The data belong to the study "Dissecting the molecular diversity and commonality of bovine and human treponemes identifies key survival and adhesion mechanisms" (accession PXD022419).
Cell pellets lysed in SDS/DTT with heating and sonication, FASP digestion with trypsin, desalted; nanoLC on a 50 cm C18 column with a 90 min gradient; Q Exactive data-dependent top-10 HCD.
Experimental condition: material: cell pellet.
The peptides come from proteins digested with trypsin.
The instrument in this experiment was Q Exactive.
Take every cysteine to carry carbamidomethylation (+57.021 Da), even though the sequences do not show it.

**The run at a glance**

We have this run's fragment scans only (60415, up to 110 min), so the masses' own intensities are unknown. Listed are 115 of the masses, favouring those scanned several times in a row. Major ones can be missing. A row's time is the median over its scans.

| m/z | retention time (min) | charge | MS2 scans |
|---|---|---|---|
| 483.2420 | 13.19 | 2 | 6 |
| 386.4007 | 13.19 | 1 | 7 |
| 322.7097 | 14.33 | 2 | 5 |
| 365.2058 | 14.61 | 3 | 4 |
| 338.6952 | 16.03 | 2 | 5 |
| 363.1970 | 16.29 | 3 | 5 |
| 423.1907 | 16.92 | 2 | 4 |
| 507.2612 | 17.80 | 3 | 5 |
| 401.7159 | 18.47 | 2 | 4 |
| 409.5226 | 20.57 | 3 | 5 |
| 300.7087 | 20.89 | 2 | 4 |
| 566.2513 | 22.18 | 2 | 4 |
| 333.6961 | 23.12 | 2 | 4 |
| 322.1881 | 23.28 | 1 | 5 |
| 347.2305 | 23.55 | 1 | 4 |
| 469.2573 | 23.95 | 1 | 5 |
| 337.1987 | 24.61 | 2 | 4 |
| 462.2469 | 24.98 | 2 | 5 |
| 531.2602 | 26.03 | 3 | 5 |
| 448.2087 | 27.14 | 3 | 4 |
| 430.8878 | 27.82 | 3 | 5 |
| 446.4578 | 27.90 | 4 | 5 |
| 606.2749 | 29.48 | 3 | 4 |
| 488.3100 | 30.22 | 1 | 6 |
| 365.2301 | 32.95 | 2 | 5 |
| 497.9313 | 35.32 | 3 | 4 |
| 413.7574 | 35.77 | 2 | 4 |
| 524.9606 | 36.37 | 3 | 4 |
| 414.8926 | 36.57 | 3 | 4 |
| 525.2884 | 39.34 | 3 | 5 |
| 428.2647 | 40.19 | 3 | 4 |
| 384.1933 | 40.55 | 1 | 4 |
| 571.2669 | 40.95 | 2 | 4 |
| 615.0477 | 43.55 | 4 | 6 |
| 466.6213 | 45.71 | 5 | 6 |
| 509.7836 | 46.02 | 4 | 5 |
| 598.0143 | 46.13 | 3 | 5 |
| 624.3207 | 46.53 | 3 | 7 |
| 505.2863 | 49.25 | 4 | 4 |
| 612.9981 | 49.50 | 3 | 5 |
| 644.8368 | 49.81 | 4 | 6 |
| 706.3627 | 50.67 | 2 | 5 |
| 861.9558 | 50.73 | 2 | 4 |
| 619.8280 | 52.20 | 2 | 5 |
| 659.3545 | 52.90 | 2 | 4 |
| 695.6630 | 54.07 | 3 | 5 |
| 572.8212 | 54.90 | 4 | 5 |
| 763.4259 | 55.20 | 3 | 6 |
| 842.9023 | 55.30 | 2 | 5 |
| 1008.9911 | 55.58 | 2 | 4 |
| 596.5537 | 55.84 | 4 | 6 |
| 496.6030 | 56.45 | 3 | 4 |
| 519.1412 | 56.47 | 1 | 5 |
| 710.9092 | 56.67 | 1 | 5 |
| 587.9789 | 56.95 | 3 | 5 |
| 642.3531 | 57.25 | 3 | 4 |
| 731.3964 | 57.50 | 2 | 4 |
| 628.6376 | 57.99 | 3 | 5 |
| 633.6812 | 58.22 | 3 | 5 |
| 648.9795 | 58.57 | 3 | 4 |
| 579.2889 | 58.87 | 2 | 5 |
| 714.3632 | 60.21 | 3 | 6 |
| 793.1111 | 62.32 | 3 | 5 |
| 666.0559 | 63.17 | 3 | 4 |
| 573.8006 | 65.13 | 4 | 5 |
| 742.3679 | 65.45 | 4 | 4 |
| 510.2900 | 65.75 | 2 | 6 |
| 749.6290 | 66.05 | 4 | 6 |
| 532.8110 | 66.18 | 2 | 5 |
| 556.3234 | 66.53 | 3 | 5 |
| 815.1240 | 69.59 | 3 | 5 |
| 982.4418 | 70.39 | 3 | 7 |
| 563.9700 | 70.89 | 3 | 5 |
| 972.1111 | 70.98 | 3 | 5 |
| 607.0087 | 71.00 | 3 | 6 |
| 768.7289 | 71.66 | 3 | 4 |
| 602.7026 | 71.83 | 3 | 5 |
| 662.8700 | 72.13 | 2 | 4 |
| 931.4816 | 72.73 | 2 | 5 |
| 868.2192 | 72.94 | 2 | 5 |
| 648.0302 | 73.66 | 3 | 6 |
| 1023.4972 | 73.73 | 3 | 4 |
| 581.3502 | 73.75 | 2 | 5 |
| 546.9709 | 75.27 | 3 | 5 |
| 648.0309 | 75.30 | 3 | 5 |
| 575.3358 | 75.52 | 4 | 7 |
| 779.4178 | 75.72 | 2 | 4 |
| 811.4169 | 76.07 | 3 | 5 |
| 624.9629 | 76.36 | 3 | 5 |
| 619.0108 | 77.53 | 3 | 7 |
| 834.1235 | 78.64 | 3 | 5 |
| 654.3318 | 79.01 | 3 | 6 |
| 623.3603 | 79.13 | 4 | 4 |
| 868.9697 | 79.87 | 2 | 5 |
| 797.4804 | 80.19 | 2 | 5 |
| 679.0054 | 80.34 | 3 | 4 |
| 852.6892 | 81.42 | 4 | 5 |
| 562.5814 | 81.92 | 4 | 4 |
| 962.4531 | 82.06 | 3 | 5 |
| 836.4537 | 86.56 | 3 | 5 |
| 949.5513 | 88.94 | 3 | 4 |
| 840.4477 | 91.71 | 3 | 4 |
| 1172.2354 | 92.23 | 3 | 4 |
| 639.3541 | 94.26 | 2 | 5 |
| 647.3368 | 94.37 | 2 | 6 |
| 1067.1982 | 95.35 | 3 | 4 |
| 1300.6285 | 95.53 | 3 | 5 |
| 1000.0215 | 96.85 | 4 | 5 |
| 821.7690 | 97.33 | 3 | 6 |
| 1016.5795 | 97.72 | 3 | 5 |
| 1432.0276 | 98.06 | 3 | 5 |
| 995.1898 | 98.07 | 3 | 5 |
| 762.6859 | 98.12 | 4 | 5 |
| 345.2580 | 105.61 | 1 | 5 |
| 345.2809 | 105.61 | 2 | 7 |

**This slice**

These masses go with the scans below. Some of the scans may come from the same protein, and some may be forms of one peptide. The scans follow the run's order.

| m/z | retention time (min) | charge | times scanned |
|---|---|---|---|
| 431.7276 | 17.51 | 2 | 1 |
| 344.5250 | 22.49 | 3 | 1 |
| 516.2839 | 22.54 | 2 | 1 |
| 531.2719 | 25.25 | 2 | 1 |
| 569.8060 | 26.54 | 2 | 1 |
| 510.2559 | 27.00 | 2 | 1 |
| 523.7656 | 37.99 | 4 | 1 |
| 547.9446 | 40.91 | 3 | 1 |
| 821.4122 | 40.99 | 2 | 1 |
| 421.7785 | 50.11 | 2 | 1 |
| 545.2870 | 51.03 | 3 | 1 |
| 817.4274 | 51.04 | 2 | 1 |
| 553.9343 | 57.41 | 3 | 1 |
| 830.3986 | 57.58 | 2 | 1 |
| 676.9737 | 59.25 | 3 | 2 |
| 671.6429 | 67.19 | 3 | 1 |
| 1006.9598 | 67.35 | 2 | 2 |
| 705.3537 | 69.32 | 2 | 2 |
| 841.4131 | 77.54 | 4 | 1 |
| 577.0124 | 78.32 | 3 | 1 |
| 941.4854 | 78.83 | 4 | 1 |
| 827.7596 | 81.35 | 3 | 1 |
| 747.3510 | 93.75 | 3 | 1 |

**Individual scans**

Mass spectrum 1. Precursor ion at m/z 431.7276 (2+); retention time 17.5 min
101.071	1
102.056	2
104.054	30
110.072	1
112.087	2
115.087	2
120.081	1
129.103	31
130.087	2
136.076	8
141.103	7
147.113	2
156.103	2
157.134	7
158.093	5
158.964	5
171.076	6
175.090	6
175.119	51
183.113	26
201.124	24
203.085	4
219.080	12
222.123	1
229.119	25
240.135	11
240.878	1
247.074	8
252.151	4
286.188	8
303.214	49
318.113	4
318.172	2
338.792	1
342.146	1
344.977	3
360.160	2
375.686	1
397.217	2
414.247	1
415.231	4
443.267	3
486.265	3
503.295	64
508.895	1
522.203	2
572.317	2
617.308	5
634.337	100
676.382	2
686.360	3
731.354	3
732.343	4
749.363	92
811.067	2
Proposed sequence: LDMAEKR
Certainty: high
From: Cytidylate kinase (rpsA, A0A0B7GP67, Treponema phagedenis)
Annotation: 175.119 y1, 303.214 y2, 503.295 y4, 252.151 y4(2+), 634.337 y5, 749.363 y6, 229.119 b2, 360.160 b3, 158.093 y1-NH3, 286.188 y2-NH3, 414.247 y3-H2O, 415.231 y3-NH3, 486.265 y4-NH3, 617.308 y5-NH3, 731.354 y6-H2O, 732.343 y6-NH3, 342.146 b3-H2O, 201.124 a2, 175.090 internal MA-CO, 203.085 internal MA, 219.080 internal DM-CO, 247.074 internal DM, 318.113 internal DMA, 102.056 E immonium, 104.054 M immonium, 112.087 R-NH3 immonium

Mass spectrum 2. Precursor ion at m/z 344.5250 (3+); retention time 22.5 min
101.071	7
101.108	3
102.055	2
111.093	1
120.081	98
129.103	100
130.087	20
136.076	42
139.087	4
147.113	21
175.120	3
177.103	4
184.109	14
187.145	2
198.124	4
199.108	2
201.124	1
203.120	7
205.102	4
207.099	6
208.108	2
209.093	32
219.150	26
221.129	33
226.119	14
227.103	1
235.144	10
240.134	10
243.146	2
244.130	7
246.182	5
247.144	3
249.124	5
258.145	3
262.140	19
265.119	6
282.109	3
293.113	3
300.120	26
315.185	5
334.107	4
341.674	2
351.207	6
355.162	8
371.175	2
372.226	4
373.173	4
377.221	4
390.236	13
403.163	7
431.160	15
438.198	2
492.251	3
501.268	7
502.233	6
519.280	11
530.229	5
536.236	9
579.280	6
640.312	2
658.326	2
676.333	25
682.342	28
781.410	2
Proposed sequence: INKPSDMVK
Certainty: fairly high
From: Cytidylate kinase (rpsA, A0A0B7GP67, Treponema phagedenis)
Annotation: 147.113 y1, 246.182 y2, 377.221 y3, 492.251 y4, 579.280 y5, 676.333 y6, 129.103 y1-H2O, 130.087 y1-NH3, 658.326 y6-H2O, 101.108 K immonium
Another precursor seems to contribute: TFVYEKDK/3 at m/z 343.85, with 249.124 b2, 262.140 y2, 390.236 y3, 519.280 y4, 682.342 y5, 781.410 y6

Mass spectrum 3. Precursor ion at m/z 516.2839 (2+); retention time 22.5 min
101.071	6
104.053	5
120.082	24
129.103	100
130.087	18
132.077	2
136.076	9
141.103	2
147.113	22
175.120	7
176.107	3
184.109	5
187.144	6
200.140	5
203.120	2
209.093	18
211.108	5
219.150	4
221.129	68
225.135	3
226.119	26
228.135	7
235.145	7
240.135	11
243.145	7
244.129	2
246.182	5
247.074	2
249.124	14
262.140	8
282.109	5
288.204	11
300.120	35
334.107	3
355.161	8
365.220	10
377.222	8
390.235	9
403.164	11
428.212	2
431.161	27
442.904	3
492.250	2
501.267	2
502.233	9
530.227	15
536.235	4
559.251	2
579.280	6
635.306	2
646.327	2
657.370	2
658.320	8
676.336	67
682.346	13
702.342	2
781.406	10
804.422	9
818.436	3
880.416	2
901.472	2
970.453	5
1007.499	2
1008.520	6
The same neutral mass as scan 2, at another charge and at about the same time. Recurring here: scan 2's y1, y2, y3, y4, y5 and y6.
Proposed sequence: INKPSDMVK
Certainty: high
From: Cytidylate kinase (rpsA, A0A0B7GP67, Treponema phagedenis)
Annotation: 147.113 y1, 246.182 y2, 377.222 y3, 492.250 y4, 579.280 y5, 676.336 y6, 804.422 y7, 228.135 b2, 129.103 y1-H2O, 130.087 y1-NH3, 658.320 y6-H2O, 211.108 b2-NH3, 200.140 a2, 282.109 internal PSD-H2O, 300.120 internal PSD, 334.107 internal SDM, 428.212 internal KPSD, 431.161 internal PSDM, 530.227 internal PSDMV, 104.053 M immonium

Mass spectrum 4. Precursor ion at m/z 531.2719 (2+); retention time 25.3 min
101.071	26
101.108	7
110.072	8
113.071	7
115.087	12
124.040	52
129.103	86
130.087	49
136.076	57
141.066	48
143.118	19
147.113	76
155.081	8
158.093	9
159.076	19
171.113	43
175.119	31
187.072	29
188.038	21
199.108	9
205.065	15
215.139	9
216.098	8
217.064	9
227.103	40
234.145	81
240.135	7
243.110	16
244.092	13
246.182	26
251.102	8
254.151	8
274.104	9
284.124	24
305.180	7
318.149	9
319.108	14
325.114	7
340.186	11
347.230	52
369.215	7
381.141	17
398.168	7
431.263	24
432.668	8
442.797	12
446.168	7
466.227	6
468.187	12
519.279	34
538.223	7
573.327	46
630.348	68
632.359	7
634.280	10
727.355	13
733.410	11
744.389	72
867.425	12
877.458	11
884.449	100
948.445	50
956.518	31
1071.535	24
Proposed sequence: IGM[+15.9949]NGPELSK
Certainty: high
From: Cytidylate kinase (rpsA, A0A0B7GP67, Treponema phagedenis)
Annotation: 147.113 y1, 234.145 y2, 347.230 y3, 573.327 y5, 630.348 y6, 744.389 y7, 948.445 y9, 171.113 b2, 318.149 b3, 129.103 y1-H2O, 130.087 y1-NH3, 884.449 y9-CH4SO, 254.151 b3-CH4SO, 143.118 a2, 284.124 internal GPE, 319.108 internal GM[+15.9949]N, 340.186 internal PEL, 398.168 internal NGPE, 101.108 K immonium

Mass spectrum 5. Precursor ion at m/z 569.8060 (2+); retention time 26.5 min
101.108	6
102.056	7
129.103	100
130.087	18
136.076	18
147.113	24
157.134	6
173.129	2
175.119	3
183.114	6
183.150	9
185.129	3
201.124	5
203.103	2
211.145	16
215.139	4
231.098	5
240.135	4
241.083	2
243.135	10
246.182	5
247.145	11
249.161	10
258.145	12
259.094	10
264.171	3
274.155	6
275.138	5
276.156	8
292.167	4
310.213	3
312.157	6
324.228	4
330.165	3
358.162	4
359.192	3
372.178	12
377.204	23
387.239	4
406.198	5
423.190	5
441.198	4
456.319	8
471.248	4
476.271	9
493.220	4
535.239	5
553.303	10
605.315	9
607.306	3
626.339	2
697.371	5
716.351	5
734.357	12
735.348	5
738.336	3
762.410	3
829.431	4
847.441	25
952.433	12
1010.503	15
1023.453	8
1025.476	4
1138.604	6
Proposed sequence: KYLEEVTEK
Certainty: high
From: Cytidylate kinase (rpsA, A0A0B7GP67, Treponema phagedenis)
Annotation: 147.113 y1, 276.156 y2, 377.204 y3, 476.271 y4, 605.315 y5, 734.357 y6, 847.441 y7, 1010.503 y8, 292.167 b2, 762.410 b6, 129.103 y1-H2O, 130.087 y1-NH3, 258.145 y2-H2O, 359.192 y3-H2O, 716.351 y6-H2O, 829.431 y7-H2O, 274.155 b2-H2O, 275.138 b2-NH3, 387.239 b3-H2O, 101.108 a1, 264.171 a2, 1138.604 precursor, 312.157 internal EVT-H2O, 330.165 internal EVT, 358.162 internal EEV, 372.178 internal LEE, 406.198 internal YLE, 471.248 internal LEEV, 535.239 internal YLEE, 102.056 E immonium, 136.076 Y immonium

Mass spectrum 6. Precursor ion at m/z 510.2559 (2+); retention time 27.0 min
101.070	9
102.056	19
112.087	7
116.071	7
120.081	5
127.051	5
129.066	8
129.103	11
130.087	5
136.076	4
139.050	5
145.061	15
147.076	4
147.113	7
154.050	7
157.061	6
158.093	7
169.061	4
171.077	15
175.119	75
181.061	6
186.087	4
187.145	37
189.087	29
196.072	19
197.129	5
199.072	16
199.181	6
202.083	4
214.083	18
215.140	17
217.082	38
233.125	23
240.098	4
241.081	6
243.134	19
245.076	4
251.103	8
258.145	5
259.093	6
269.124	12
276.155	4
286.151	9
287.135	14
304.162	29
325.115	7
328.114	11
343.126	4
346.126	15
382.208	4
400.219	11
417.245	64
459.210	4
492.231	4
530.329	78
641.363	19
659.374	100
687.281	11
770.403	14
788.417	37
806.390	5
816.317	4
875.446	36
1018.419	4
Proposed sequence: GSSEEIIER
Certainty: high
From: Bifunctional 4-hydroxy-2-oxoglutarate aldolase/2-dehydro-3-deoxy-phosphogluconate aldolase (eda, A0AAE6M630, Treponema phagedenis)
Annotation: 175.119 y1, 304.162 y2, 417.245 y3, 530.329 y4, 659.374 y5, 788.417 y6, 875.446 y7, 145.061 b2, 158.093 y1-NH3, 286.151 y2-H2O, 287.135 y2-NH3, 400.219 y3-NH3, 641.363 y5-H2O, 770.403 y6-H2O, 127.051 b2-H2O, 214.083 b3-H2O, 343.126 b4-H2O, 189.087 internal SE-CO, 199.072 internal SE-H2O, 215.140 internal EI-CO, 217.082 internal SE, 241.081 internal EE-H2O, 243.134 internal EI, 259.093 internal EE, 328.114 internal SEE-H2O, 346.126 internal SEE, 459.210 internal SEEI, 102.056 E immonium, 112.087 R-NH3 immonium

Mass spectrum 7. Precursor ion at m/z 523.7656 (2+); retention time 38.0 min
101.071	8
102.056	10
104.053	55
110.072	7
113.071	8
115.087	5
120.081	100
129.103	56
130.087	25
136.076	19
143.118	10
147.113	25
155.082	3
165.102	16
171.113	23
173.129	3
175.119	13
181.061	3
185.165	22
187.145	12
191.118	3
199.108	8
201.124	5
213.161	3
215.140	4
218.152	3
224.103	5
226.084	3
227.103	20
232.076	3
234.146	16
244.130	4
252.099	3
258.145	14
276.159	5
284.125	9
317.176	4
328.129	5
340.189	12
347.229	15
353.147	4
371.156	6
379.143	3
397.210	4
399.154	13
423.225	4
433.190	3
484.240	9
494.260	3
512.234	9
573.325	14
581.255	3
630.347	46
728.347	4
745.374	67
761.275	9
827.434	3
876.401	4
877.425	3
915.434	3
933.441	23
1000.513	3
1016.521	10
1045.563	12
Compared with scan 4, this peptide measures about 15.01 Da lighter. Shared peaks include scan 4's b2, y1, y2, y3, y5 and y6. Shifted by that mass: scan 4's y9 to 933.441.
Proposed sequence: IGMN[+0.9840]GPELSK
Certainty: high
From: Cytidylate kinase (rpsA, A0A0B7GP67, Treponema phagedenis)
Annotation: 147.113 y1, 234.146 y2, 347.229 y3, 573.325 y5, 630.347 y6, 745.374 y7, 933.441 y9, 171.113 b2, 129.103 y1-H2O, 130.087 y1-NH3, 728.347 y7-NH3, 915.434 y9-H2O, 143.118 a2, 284.125 internal GPE, 340.189 internal PEL, 397.210 internal GPEL, 399.154 internal N[+0.9840]GPE, 102.056 E immonium, 104.053 M immonium

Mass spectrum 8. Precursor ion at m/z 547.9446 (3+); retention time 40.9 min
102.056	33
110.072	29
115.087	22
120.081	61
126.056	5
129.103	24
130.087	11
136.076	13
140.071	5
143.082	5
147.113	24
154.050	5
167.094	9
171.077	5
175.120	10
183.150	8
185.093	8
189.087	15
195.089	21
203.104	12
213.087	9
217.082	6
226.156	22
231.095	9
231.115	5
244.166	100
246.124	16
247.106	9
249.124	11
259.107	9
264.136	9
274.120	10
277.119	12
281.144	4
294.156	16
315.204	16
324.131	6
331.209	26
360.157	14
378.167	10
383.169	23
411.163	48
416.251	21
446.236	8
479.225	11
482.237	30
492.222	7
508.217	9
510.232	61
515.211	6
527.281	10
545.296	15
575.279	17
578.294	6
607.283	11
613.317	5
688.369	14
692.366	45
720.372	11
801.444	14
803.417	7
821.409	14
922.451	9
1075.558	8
Proposed sequence: SEGHVPLTEFETAPK
Certainty: high
From: Cytidylate kinase (rpsA, A0A0B7GP67, Treponema phagedenis)
Annotation: 147.113 y1, 244.166 y2, 315.204 y3, 416.251 y4, 545.296 y5, 692.366 y6, 922.451 y8, 217.082 b2, 411.163 b4, 510.232 b5, 607.283 b6, 720.372 b7, 821.409 b8, 129.103 y1-H2O, 130.087 y1-NH3, 226.156 y2-H2O, 527.281 y5-H2O, 492.222 b5-H2O, 803.417 b8-H2O, 189.087 a2, 383.169 a4, 482.237 a5, 167.094 internal GH-CO, 195.089 internal GH, 249.124 internal EF-CO, 259.107 internal EF-H2O, 277.119 internal EF, 294.156 internal GHV, 324.131 internal EGH, 360.157 internal TEF-H2O, 378.167 internal TEF, 102.056 E immonium, 110.072 H immonium, 120.081 F immonium

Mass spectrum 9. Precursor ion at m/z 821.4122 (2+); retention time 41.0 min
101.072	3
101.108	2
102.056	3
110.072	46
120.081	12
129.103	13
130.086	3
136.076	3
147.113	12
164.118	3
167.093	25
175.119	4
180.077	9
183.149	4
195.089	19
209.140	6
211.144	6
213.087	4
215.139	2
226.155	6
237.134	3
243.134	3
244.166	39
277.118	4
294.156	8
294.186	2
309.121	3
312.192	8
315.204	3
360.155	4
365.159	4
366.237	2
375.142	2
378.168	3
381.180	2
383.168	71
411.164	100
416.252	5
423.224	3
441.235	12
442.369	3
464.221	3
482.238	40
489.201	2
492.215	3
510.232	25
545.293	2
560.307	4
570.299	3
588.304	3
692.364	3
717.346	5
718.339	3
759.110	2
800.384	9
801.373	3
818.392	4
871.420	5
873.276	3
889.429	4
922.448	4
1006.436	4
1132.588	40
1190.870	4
Same neutral mass as scan 8, at another charge and at about the same time. Recurring here: that scan's b5, y1, y2, y3, y4, y5, y6 and y8.
Proposed sequence: SEGHVPLTEFETAPK
Certainty: high
From: Cytidylate kinase (rpsA, A0A0B7GP67, Treponema phagedenis)
Annotation: 147.113 y1, 244.166 y2, 315.204 y3, 416.252 y4, 545.293 y5, 692.364 y6, 922.448 y8, 1132.588 y10, 411.164 b4, 510.232 b5, 129.103 y1-H2O, 130.086 y1-NH3, 226.155 y2-H2O, 383.168 a4, 482.238 a5, 167.093 internal GH-CO, 183.149 internal PL-CO, 195.089 internal GH, 209.140 internal HV-CO, 211.144 internal PL, 215.139 internal LT, 237.134 internal HV, 277.118 internal EF, 294.156 internal GHV, 312.192 internal PLT, 360.155 internal TEF-H2O, 378.168 internal TEF, 441.235 internal PLTE, 588.304 internal PLTEF, 717.346 internal PLTEFE, 101.108 K immonium, 102.056 E immonium, 110.072 H immonium, 120.081 F immonium

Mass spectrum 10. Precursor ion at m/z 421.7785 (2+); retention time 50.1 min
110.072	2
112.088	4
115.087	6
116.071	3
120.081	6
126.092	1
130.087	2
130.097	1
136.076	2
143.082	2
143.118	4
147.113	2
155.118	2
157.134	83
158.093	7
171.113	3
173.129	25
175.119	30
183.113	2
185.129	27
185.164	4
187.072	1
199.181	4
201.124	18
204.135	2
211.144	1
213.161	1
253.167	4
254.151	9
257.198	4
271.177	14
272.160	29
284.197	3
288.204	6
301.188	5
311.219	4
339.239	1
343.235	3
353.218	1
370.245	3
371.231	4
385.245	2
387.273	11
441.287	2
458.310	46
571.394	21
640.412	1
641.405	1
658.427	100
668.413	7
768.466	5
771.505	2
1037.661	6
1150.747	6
Proposed sequence: ALSLAVLR
Certainty: high
From: Cytidylate kinase (rpsA, A0A0B7GP67, Treponema phagedenis)
Annotation: 175.119 y1, 288.204 y2, 387.273 y3, 458.310 y4, 571.394 y5, 658.427 y6, 771.505 y7, 185.129 b2, 272.160 b3, 385.245 b4, 158.093 y1-NH3, 271.177 y2-NH3, 370.245 y3-NH3, 441.287 y4-NH3, 640.412 y6-H2O, 641.405 y6-NH3, 254.151 b3-H2O, 157.134 a2, 143.118 internal AV-CO, 171.113 internal AV, 173.129 internal LS-CO, 183.113 internal LS-H2O, 185.164 internal VL-CO, 201.124 internal LS, 213.161 internal VL, 284.197 internal LAV, 371.231 internal SLAV, 112.088 R-NH3 immonium

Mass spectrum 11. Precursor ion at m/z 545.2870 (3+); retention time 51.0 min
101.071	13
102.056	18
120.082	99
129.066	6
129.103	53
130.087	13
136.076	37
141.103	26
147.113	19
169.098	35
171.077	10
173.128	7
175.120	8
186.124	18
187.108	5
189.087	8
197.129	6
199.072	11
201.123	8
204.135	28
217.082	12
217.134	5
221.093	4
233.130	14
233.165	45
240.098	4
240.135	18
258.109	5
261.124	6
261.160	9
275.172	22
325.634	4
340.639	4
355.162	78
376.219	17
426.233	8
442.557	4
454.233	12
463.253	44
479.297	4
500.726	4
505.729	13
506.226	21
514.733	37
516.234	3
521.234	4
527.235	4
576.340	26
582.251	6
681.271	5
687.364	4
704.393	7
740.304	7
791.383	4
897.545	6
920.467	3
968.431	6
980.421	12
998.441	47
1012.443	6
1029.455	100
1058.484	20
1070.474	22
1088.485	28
Proposed sequence: IFPAADVSEQISTAGK
Certainty: high
From: Alpha-1,4 glucan phosphorylase (glgP, A0A0B7H314, Treponema phagedenis)
Annotation: 147.113 y1, 204.135 y2, 275.172 y3, 376.219 y4, 463.253 y5, 576.340 y6, 704.393 y7, 920.467 y9, 261.160 b2, 129.103 y1-H2O, 130.087 y1-NH3, 186.124 y2-H2O, 187.108 y2-NH3, 687.364 y7-NH3, 233.165 a2, 240.135 internal PAA, 258.109 internal AAD, 355.162 internal PAAD, 454.233 internal PAADV, 101.071 Q immonium, 102.056 E immonium, 120.082 F immonium

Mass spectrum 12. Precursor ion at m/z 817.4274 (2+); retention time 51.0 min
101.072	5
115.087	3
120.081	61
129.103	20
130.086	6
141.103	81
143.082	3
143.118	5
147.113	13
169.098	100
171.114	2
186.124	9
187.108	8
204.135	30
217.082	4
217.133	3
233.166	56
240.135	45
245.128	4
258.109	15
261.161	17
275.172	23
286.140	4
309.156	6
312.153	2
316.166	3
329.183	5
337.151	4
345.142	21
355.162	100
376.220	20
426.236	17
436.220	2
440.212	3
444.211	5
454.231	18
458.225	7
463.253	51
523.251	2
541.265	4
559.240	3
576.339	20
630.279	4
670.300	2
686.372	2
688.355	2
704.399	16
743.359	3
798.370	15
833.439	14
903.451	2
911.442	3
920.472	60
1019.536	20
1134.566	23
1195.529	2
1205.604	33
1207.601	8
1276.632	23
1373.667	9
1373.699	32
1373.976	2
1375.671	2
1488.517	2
Same neutral mass as scan 11, at another charge and at about the same time. Recurring here: scan 11's y1, y2, y3, y4, y5, y6, y7 and y9.
Proposed sequence: IFPAADVSEQISTAGK
Certainty: high
From: Alpha-1,4 glucan phosphorylase (glgP, A0A0B7H314, Treponema phagedenis)
Annotation: 147.113 y1, 204.135 y2, 275.172 y3, 376.220 y4, 463.253 y5, 576.339 y6, 704.399 y7, 833.439 y8, 920.472 y9, 1019.536 y10, 1134.566 y11, 1205.604 y12, 1276.632 y13, 1373.699 y14, 261.161 b2, 129.103 y1-H2O, 130.086 y1-NH3, 186.124 y2-H2O, 187.108 y2-NH3, 903.451 y9-NH3, 233.166 a2, 115.087 internal AA-CO, 141.103 internal PA-CO, 143.082 internal AA, 169.098 internal PA, 217.082 internal SE, 217.133 internal FP-CO, 240.135 internal PAA, 245.128 internal FP, 258.109 internal EQ, 286.140 internal ADV, 316.166 internal FPA, 329.183 internal QIS, 345.142 internal SEQ, 355.162 internal PAAD, 444.211 internal VSEQ, 454.231 internal PAADV, 458.225 internal SEQI, 541.265 internal PAADVS, 101.072 Q immonium, 120.081 F immonium

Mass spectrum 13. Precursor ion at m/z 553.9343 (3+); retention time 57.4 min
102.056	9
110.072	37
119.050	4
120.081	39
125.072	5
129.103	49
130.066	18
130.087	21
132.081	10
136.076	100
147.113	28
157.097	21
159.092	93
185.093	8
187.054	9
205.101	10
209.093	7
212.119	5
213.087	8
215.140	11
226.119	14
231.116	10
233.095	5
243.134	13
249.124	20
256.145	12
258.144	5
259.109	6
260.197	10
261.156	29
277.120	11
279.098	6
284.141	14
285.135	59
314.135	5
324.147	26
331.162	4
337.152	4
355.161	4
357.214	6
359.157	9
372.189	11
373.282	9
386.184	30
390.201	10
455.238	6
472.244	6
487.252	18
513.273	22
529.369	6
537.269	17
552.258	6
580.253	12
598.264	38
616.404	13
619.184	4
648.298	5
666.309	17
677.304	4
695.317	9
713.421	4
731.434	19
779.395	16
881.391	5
Proposed sequence: HFTPDPWLEFENK
Certainty: high
From: Cytidylate kinase (rpsA, A0A0B7GP67, Treponema phagedenis)
Annotation: 147.113 y1, 261.156 y2, 390.201 y3, 537.269 y4, 666.309 y5, 779.395 y6, 285.135 b2, 386.184 b3, 598.264 b5, 695.317 b6, 881.391 b7, 129.103 y1-H2O, 130.087 y1-NH3, 372.189 y3-H2O, 648.298 y5-H2O, 580.253 b5-H2O, 677.304 b6-H2O, 185.093 internal PD-CO, 213.087 internal PD, 215.140 internal LE-CO, 231.116 internal FT-H2O, 243.134 internal LE, 249.124 internal FT, 256.145 internal PW-CO, 259.109 internal EF-H2O, 277.120 internal EF, 284.141 internal PW, 314.135 internal TPD, 102.056 E immonium, 110.072 H immonium, 120.081 F immonium, 159.092 W immonium

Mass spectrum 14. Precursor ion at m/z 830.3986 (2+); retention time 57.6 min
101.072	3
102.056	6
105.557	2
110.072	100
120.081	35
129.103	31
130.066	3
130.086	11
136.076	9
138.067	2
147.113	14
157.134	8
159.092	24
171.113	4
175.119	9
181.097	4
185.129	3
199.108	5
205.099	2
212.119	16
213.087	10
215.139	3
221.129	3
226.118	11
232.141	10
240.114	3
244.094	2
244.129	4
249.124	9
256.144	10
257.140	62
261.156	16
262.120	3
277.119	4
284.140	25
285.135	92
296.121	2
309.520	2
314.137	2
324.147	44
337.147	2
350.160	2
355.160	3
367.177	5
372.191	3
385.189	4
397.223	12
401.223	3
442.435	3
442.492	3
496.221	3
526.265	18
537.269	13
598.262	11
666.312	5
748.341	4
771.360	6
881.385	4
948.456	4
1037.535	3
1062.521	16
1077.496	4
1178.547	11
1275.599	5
The same neutral mass as scan 13, at another charge and at about the same time. Shared peaks include that scan's b2, b5, b7, y1, y2, y4 and y5.
Proposed sequence: HFTPDPWLEFENK
Certainty: high
From: Cytidylate kinase (rpsA, A0A0B7GP67, Treponema phagedenis)
Annotation: 147.113 y1, 261.156 y2, 537.269 y4, 666.312 y5, 1062.521 y8, 285.135 b2, 598.262 b5, 881.385 b7, 129.103 y1-H2O, 130.086 y1-NH3, 244.129 y2-NH3, 372.191 y3-H2O, 948.456 y7-NH3, 748.341 b12-H2O(2+), 257.140 a2, 171.113 internal TP-CO, 181.097 internal TP-H2O, 199.108 internal TP, 213.087 internal PD, 221.129 internal FT-CO, 244.094 internal EN, 249.124 internal FT, 256.144 internal PW-CO, 277.119 internal EF, 284.140 internal PW, 314.137 internal TPD, 397.223 internal PWL, 496.221 internal PDPW, 526.265 internal PWLE, 102.056 E immonium, 110.072 H immonium, 120.081 F immonium, 159.092 W immonium

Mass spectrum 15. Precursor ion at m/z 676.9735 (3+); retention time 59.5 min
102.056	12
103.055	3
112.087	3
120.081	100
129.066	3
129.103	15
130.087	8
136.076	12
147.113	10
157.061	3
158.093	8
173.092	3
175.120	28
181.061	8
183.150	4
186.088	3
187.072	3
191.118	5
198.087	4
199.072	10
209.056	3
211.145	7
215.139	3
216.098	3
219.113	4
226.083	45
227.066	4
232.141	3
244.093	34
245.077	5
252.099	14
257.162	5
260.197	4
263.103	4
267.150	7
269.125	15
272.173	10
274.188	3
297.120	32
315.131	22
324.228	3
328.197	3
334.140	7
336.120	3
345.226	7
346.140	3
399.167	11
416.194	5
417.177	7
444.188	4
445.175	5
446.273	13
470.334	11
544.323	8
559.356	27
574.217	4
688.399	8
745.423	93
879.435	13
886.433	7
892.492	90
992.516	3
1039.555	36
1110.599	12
Proposed sequence: SGDEVECM[+15.9949]ILGYDIQAGR
Certainty: fairly high
From: Cytidylate kinase (rpsA, A0A0B7GP67, Treponema phagedenis)
Annotation: 175.120 y1, 232.141 y2, 544.323 y5, 879.435 y8, 992.516 y9, 158.093 y1-NH3, 102.056 E immonium, 112.087 R-NH3 immonium, 136.076 Y immonium
Another precursor seems to contribute: ENAFFGEITAVR/2 at m/z 677.35, with 244.093 b2, 274.188 y2, 315.131 b3, 345.226 y3, 446.273 y4, 559.356 y5, 688.399 y6, 745.423 y7, 892.492 y8, 1039.555 y9, 1110.599 y10

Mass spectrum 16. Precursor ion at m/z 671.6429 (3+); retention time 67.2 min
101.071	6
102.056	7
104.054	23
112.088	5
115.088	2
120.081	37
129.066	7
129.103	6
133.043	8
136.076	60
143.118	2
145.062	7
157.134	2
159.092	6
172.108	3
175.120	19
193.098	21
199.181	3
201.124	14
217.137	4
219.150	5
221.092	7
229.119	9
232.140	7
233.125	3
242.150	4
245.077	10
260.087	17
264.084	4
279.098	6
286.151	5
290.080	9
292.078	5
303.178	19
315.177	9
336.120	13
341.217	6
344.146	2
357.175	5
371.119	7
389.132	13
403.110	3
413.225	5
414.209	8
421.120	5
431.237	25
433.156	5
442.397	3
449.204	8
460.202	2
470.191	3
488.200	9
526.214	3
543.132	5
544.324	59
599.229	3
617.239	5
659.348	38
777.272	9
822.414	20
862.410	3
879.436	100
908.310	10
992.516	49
Compared with scan 15, this peptide measures about 15.99 Da lighter. Shared peaks include that scan's y1, y2, y5, y8 and y9.
Proposed sequence: SGDEVECMILGYDIQAGR
Certainty: high
From: Cytidylate kinase (rpsA, A0A0B7GP67, Treponema phagedenis)
Annotation: 175.120 y1, 232.140 y2, 303.178 y3, 431.237 y4, 544.324 y5, 659.348 y6, 822.414 y7, 879.436 y8, 992.516 y9, 145.062 b2, 260.087 b3, 389.132 b4, 488.200 b5, 617.239 b6, 777.272 b7, 908.310 b8, 286.151 y3-NH3, 413.225 y4-H2O, 414.209 y4-NH3, 862.410 y8-NH3, 371.119 b4-H2O, 470.191 b5-H2O, 599.229 b6-H2O, 460.202 a5, 129.066 internal AG, 193.098 internal GY-CO, 201.124 internal EV-CO, 221.092 internal GY, 229.119 internal EV, 242.150 internal IQ, 245.077 internal DE, 264.084 internal CM-CO, 279.098 internal YD, 290.080 internal EC, 292.078 internal CM, 336.120 internal GYD, 344.146 internal DEV, 357.175 internal DIQ, 403.110 internal ECM-H2O, 421.120 internal ECM, 449.204 internal LGYD, 101.071 Q immonium, 102.056 E immonium, 104.054 M immonium, 112.088 R-NH3 immonium, 133.043 C(cam) immonium, 136.076 Y immonium

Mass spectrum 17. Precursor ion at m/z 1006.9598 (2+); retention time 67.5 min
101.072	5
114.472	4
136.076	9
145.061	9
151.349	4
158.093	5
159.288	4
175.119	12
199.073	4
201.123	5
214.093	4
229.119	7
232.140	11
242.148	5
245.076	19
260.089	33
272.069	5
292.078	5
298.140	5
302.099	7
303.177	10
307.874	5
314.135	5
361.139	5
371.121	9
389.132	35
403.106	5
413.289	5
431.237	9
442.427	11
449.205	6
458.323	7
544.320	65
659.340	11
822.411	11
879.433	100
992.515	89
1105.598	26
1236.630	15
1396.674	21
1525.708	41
Same neutral mass as scan 16, at another charge and at about the same time. Recurring here: scan 16's y2, y3, y4, y5, y6, y7, y8 and y9.
Proposed sequence: SGDEVECMILGYDIQAGR
Certainty: high
From: Cytidylate kinase (rpsA, A0A0B7GP67, Treponema phagedenis)
Annotation: 175.119 y1, 232.140 y2, 303.177 y3, 431.237 y4, 544.320 y5, 659.340 y6, 822.411 y7, 879.433 y8, 992.515 y9, 1105.598 y10, 1236.630 y11, 1396.674 y12, 1525.708 y13, 145.061 b2, 260.089 b3, 389.132 b4, 158.093 y1-NH3, 371.121 b4-H2O, 201.123 internal EV-CO, 229.119 internal EV, 242.148 internal IQ, 245.076 internal DE, 292.078 internal CM, 302.099 internal GDE, 449.205 internal LGYD, 101.072 Q immonium, 136.076 Y immonium

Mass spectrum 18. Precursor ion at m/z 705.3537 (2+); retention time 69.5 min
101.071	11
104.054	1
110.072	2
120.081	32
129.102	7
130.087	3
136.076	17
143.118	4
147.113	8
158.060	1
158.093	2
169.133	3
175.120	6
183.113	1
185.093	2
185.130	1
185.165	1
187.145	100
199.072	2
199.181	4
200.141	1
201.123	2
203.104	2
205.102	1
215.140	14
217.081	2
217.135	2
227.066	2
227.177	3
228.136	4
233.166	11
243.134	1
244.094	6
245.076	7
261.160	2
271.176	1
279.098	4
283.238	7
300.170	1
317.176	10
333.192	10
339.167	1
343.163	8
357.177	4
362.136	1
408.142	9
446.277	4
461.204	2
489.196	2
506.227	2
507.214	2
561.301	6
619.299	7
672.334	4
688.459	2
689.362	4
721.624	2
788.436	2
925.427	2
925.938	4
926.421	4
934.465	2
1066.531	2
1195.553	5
Proposed sequence: TIEDYVQDIWK
Certainty: high
From: Alpha-1,4 glucan phosphorylase (glgP, A0A0B7H314, Treponema phagedenis)
Annotation: 147.113 y1, 333.192 y2, 446.277 y3, 561.301 y4, 689.362 y5, 788.436 y6, 1066.531 y8, 1195.553 y9, 215.140 b2, 129.102 y1-H2O, 130.087 y1-NH3, 672.334 y5-NH3, 934.465 y7-NH3, 187.145 a2, 200.141 internal VQ-CO, 217.081 internal ED-CO, 227.066 internal ED-H2O, 228.136 internal VQ, 243.134 internal IE, 244.094 internal QD, 245.076 internal ED, 279.098 internal DY, 300.170 internal IW, 343.163 internal VQD, 357.177 internal QDI, 408.142 internal EDY, 506.227 internal DYVQ, 101.071 Q immonium, 136.076 Y immonium

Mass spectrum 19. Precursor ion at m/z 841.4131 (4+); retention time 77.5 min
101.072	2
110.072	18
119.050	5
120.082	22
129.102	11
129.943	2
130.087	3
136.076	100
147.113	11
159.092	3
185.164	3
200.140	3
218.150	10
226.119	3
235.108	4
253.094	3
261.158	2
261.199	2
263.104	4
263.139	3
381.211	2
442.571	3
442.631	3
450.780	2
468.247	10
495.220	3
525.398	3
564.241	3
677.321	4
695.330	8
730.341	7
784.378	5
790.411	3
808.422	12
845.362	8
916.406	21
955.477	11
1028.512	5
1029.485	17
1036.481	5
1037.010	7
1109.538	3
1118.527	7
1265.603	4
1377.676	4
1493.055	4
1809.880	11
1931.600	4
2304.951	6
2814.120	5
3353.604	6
Proposed sequence: ELHDSLLYGVEGQRPDVYYVLADFDSYAK
Certainty: high
From: Alpha-1,4 glucan phosphorylase (glgP, A0A0B7H314, Treponema phagedenis)
Annotation: 147.113 y1, 218.150 y2, 381.211 y3, 468.247 y4, 730.341 y6, 845.362 y7, 916.406 y8, 1029.485 y9, 1118.527 y19(2+), 495.220 b4, 695.330 b6, 808.422 b7, 1028.512 b9, 1809.880 b16, 129.102 y1-H2O, 130.087 y1-NH3, 200.140 y2-H2O, 564.241 b5-H2O, 677.321 b6-H2O, 790.411 b7-H2O, 1109.538 b19-NH3(2+), 235.108 internal YA, 253.094 internal HD, 263.104 internal DF, 263.139 internal VY, 101.072 Q immonium, 110.072 H immonium, 120.082 F immonium, 136.076 Y immonium

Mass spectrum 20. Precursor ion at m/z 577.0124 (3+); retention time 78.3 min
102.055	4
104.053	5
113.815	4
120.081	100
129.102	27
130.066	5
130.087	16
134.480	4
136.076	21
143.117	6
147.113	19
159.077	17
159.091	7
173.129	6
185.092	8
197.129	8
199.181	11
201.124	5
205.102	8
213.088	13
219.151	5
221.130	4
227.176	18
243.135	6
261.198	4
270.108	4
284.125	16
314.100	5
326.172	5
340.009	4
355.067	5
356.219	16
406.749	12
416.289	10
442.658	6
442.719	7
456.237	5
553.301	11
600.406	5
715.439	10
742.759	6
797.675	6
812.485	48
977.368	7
Proposed sequence: ILEITFTVPDAIGVLK
Certainty: fairly high
From: Bifunctional 4-hydroxy-2-oxoglutarate aldolase/2-dehydro-3-deoxy-phosphogluconate aldolase (eda, A0AAE6M630, Treponema phagedenis)
Annotation: 147.113 y1, 416.289 y4, 600.406 y6, 715.439 y7, 812.485 y8, 406.749 y8(2+), 227.176 b2, 356.219 b3, 129.102 y1-H2O, 130.087 y1-NH3, 199.181 a2, 173.129 internal TV-CO, 185.092 internal PD-CO, 197.129 internal VP, 201.124 internal TV, 213.088 internal PD, 243.135 internal LE, 284.125 internal PDA, 553.301 internal PDAIGV, 102.055 E immonium, 120.081 F immonium

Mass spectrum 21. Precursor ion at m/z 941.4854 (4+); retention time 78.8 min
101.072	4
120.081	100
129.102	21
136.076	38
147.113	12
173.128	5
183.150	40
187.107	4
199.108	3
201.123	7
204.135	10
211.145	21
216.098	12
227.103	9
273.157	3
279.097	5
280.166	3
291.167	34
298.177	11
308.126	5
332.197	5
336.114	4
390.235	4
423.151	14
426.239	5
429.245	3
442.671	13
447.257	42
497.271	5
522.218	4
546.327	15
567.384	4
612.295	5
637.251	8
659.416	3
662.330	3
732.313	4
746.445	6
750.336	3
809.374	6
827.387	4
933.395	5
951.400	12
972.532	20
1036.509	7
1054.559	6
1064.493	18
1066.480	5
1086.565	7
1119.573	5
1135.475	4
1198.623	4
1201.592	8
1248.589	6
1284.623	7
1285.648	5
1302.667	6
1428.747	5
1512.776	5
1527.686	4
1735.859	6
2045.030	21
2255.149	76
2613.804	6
Proposed sequence: SGYDVDLGSGIIAFLPISQADSQKVDNPESLVGVSGK
Certainty: high
From: Cytidylate kinase (rpsA, A0A0B7GP67, Treponema phagedenis)
Annotation: 147.113 y1, 204.135 y2, 291.167 y3, 390.235 y4, 447.257 y5, 546.327 y6, 659.416 y7, 746.445 y8, 972.532 y10, 1086.565 y11, 1201.592 y12, 1428.747 y14, 2045.030 y20, 2255.149 y22, 308.126 b3, 423.151 b4, 522.218 b5, 637.251 b6, 750.336 b7, 951.400 b10, 1064.493 b11, 1248.589 b13, 129.102 y1-H2O, 187.107 y2-NH3, 273.157 y3-H2O, 429.245 y5-H2O, 1119.573 y22-NH3(2+), 732.313 b7-H2O, 933.395 b10-H2O, 173.128 internal IS-CO, 183.150 internal LP-CO, 199.108 internal PE-CO, 201.123 internal IS, 211.145 internal LP, 216.098 internal SQ, 227.103 internal PE, 279.097 internal YD, 280.166 internal PIS-H2O, 298.177 internal PIS, 332.197 internal IAF, 497.271 internal PISQA, 612.295 internal PISQAD, 101.072 Q immonium, 120.081 F immonium, 136.076 Y immonium

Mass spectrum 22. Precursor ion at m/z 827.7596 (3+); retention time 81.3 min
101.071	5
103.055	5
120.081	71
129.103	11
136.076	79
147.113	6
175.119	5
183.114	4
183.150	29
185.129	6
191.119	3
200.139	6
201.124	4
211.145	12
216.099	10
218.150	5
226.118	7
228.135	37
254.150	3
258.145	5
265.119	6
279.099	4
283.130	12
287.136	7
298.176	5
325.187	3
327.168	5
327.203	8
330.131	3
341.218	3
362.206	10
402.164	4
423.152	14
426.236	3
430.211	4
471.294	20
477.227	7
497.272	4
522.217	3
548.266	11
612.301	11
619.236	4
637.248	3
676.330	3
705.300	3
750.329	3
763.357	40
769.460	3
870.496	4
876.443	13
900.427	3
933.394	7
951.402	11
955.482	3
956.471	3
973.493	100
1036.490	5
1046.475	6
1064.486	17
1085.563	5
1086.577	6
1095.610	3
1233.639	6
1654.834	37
Relative to scan 21, this peptide measures about 1281.66 Da lighter. The peaks in common include that scan's b4, b5, b6, b7, b10, b11 and y1. Shifted by that mass: that scan's y20 to 763.357 (y7 here), y22 to 973.493 (y9 here).
Proposed sequence: SGYDVDLGSGIIAFLPISQADSQK
Certainty: high
From: Cytidylate kinase (rpsA, A0A0B7GP67, Treponema phagedenis)
Annotation: 147.113 y1, 362.206 y3, 477.227 y4, 548.266 y5, 676.330 y6, 763.357 y7, 876.443 y8, 973.493 y9, 1086.577 y10, 1233.639 y11, 423.152 b4, 522.217 b5, 637.248 b6, 750.329 b7, 951.402 b10, 1064.486 b11, 129.103 y1-H2O, 258.145 y2-NH3, 430.211 y8-NH3(2+), 955.482 y9-H2O, 956.471 y9-NH3, 619.236 b6-H2O, 933.394 b10-H2O, 1046.475 b11-H2O, 1036.490 a11, 183.114 internal IS-H2O, 183.150 internal LP-CO, 185.129 internal IA, 201.124 internal IS, 211.145 internal LP, 216.099 internal SQ, 279.099 internal YD, 287.136 internal SQA, 298.176 internal PIS, 330.131 internal DVD, 402.164 internal SQAD, 426.236 internal PISQ, 471.294 internal FLPI, 497.272 internal PISQA, 612.301 internal PISQAD, 101.071 Q immonium, 120.081 F immonium, 136.076 Y immonium

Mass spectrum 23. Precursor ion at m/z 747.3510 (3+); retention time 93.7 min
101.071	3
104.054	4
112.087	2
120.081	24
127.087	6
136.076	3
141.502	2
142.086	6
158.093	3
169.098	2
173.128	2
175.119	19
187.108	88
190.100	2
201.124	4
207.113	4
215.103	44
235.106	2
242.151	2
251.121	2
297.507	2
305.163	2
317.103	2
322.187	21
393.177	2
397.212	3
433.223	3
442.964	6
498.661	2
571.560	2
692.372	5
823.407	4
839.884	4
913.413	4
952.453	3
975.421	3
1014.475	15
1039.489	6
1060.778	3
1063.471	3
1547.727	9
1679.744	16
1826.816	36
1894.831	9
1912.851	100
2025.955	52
Proposed sequence: no peptide assigned

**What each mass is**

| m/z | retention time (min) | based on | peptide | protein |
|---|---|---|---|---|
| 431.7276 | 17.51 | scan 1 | LDMAEKR | rpsA |
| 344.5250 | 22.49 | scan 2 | INKPSDMVK | rpsA |
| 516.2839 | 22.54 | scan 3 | INKPSDMVK | rpsA |
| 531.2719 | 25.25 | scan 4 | IGM[+15.9949]NGPELSK | rpsA |
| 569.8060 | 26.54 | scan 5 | KYLEEVTEK | rpsA |
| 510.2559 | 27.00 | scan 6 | GSSEEIIER | eda |
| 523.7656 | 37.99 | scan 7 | IGMN[+0.9840]GPELSK | rpsA |
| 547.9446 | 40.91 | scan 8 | SEGHVPLTEFETAPK | rpsA |
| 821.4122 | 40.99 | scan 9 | SEGHVPLTEFETAPK | rpsA |
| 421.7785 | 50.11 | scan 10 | ALSLAVLR | rpsA |
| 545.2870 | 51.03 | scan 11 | IFPAADVSEQISTAGK | glgP |
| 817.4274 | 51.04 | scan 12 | IFPAADVSEQISTAGK | glgP |
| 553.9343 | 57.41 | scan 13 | HFTPDPWLEFENK | rpsA |
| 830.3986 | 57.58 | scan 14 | HFTPDPWLEFENK | rpsA |
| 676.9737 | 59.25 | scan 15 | SGDEVECM[+15.9949]ILGYDIQAGR | rpsA |
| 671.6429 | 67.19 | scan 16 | SGDEVECMILGYDIQAGR | rpsA |
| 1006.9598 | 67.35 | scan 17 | SGDEVECMILGYDIQAGR | rpsA |
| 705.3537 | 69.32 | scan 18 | TIEDYVQDIWK | glgP |
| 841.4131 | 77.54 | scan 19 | ELHDSLLYGVEGQRPDVYYVLADFDSYAK | glgP |
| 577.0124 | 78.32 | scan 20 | ILEITFTVPDAIGVLK | eda |
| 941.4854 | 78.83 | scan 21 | SGYDVDLGSGIIAFLPISQADSQKVDNPESLVGVSGK | rpsA |
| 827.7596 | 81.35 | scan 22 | SGYDVDLGSGIIAFLPISQADSQK | rpsA |
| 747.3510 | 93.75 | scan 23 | no label | - |

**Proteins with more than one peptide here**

- Scans 1, 2, 3, 4, 5, 7, 8, 9, 10, 13, 14, 15, 16, 17, 21 and 22: 10 peptides of Cytidylate kinase (rpsA, A0A0B7GP67, Treponema phagedenis). These scans cover residues 40-47, 285-299, 311-320, 354-390, 414-422, 490-496, 503-515 and 557-583 of its 803 residues.
- Scans 6 and 20: 2 peptides of Bifunctional 4-hydroxy-2-oxoglutarate aldolase/2-dehydro-3-deoxy-phosphogluconate aldolase (eda, A0AAE6M630, Treponema phagedenis). These scans cover residues 41-56 and 187-195 of its 210 residues.
- Scans 11, 12, 18 and 19: 3 peptides of Alpha-1,4 glucan phosphorylase (glgP, A0A0B7H314, Treponema phagedenis). These scans cover residues 633-648, 738-766 and 800-810 of its 817 residues.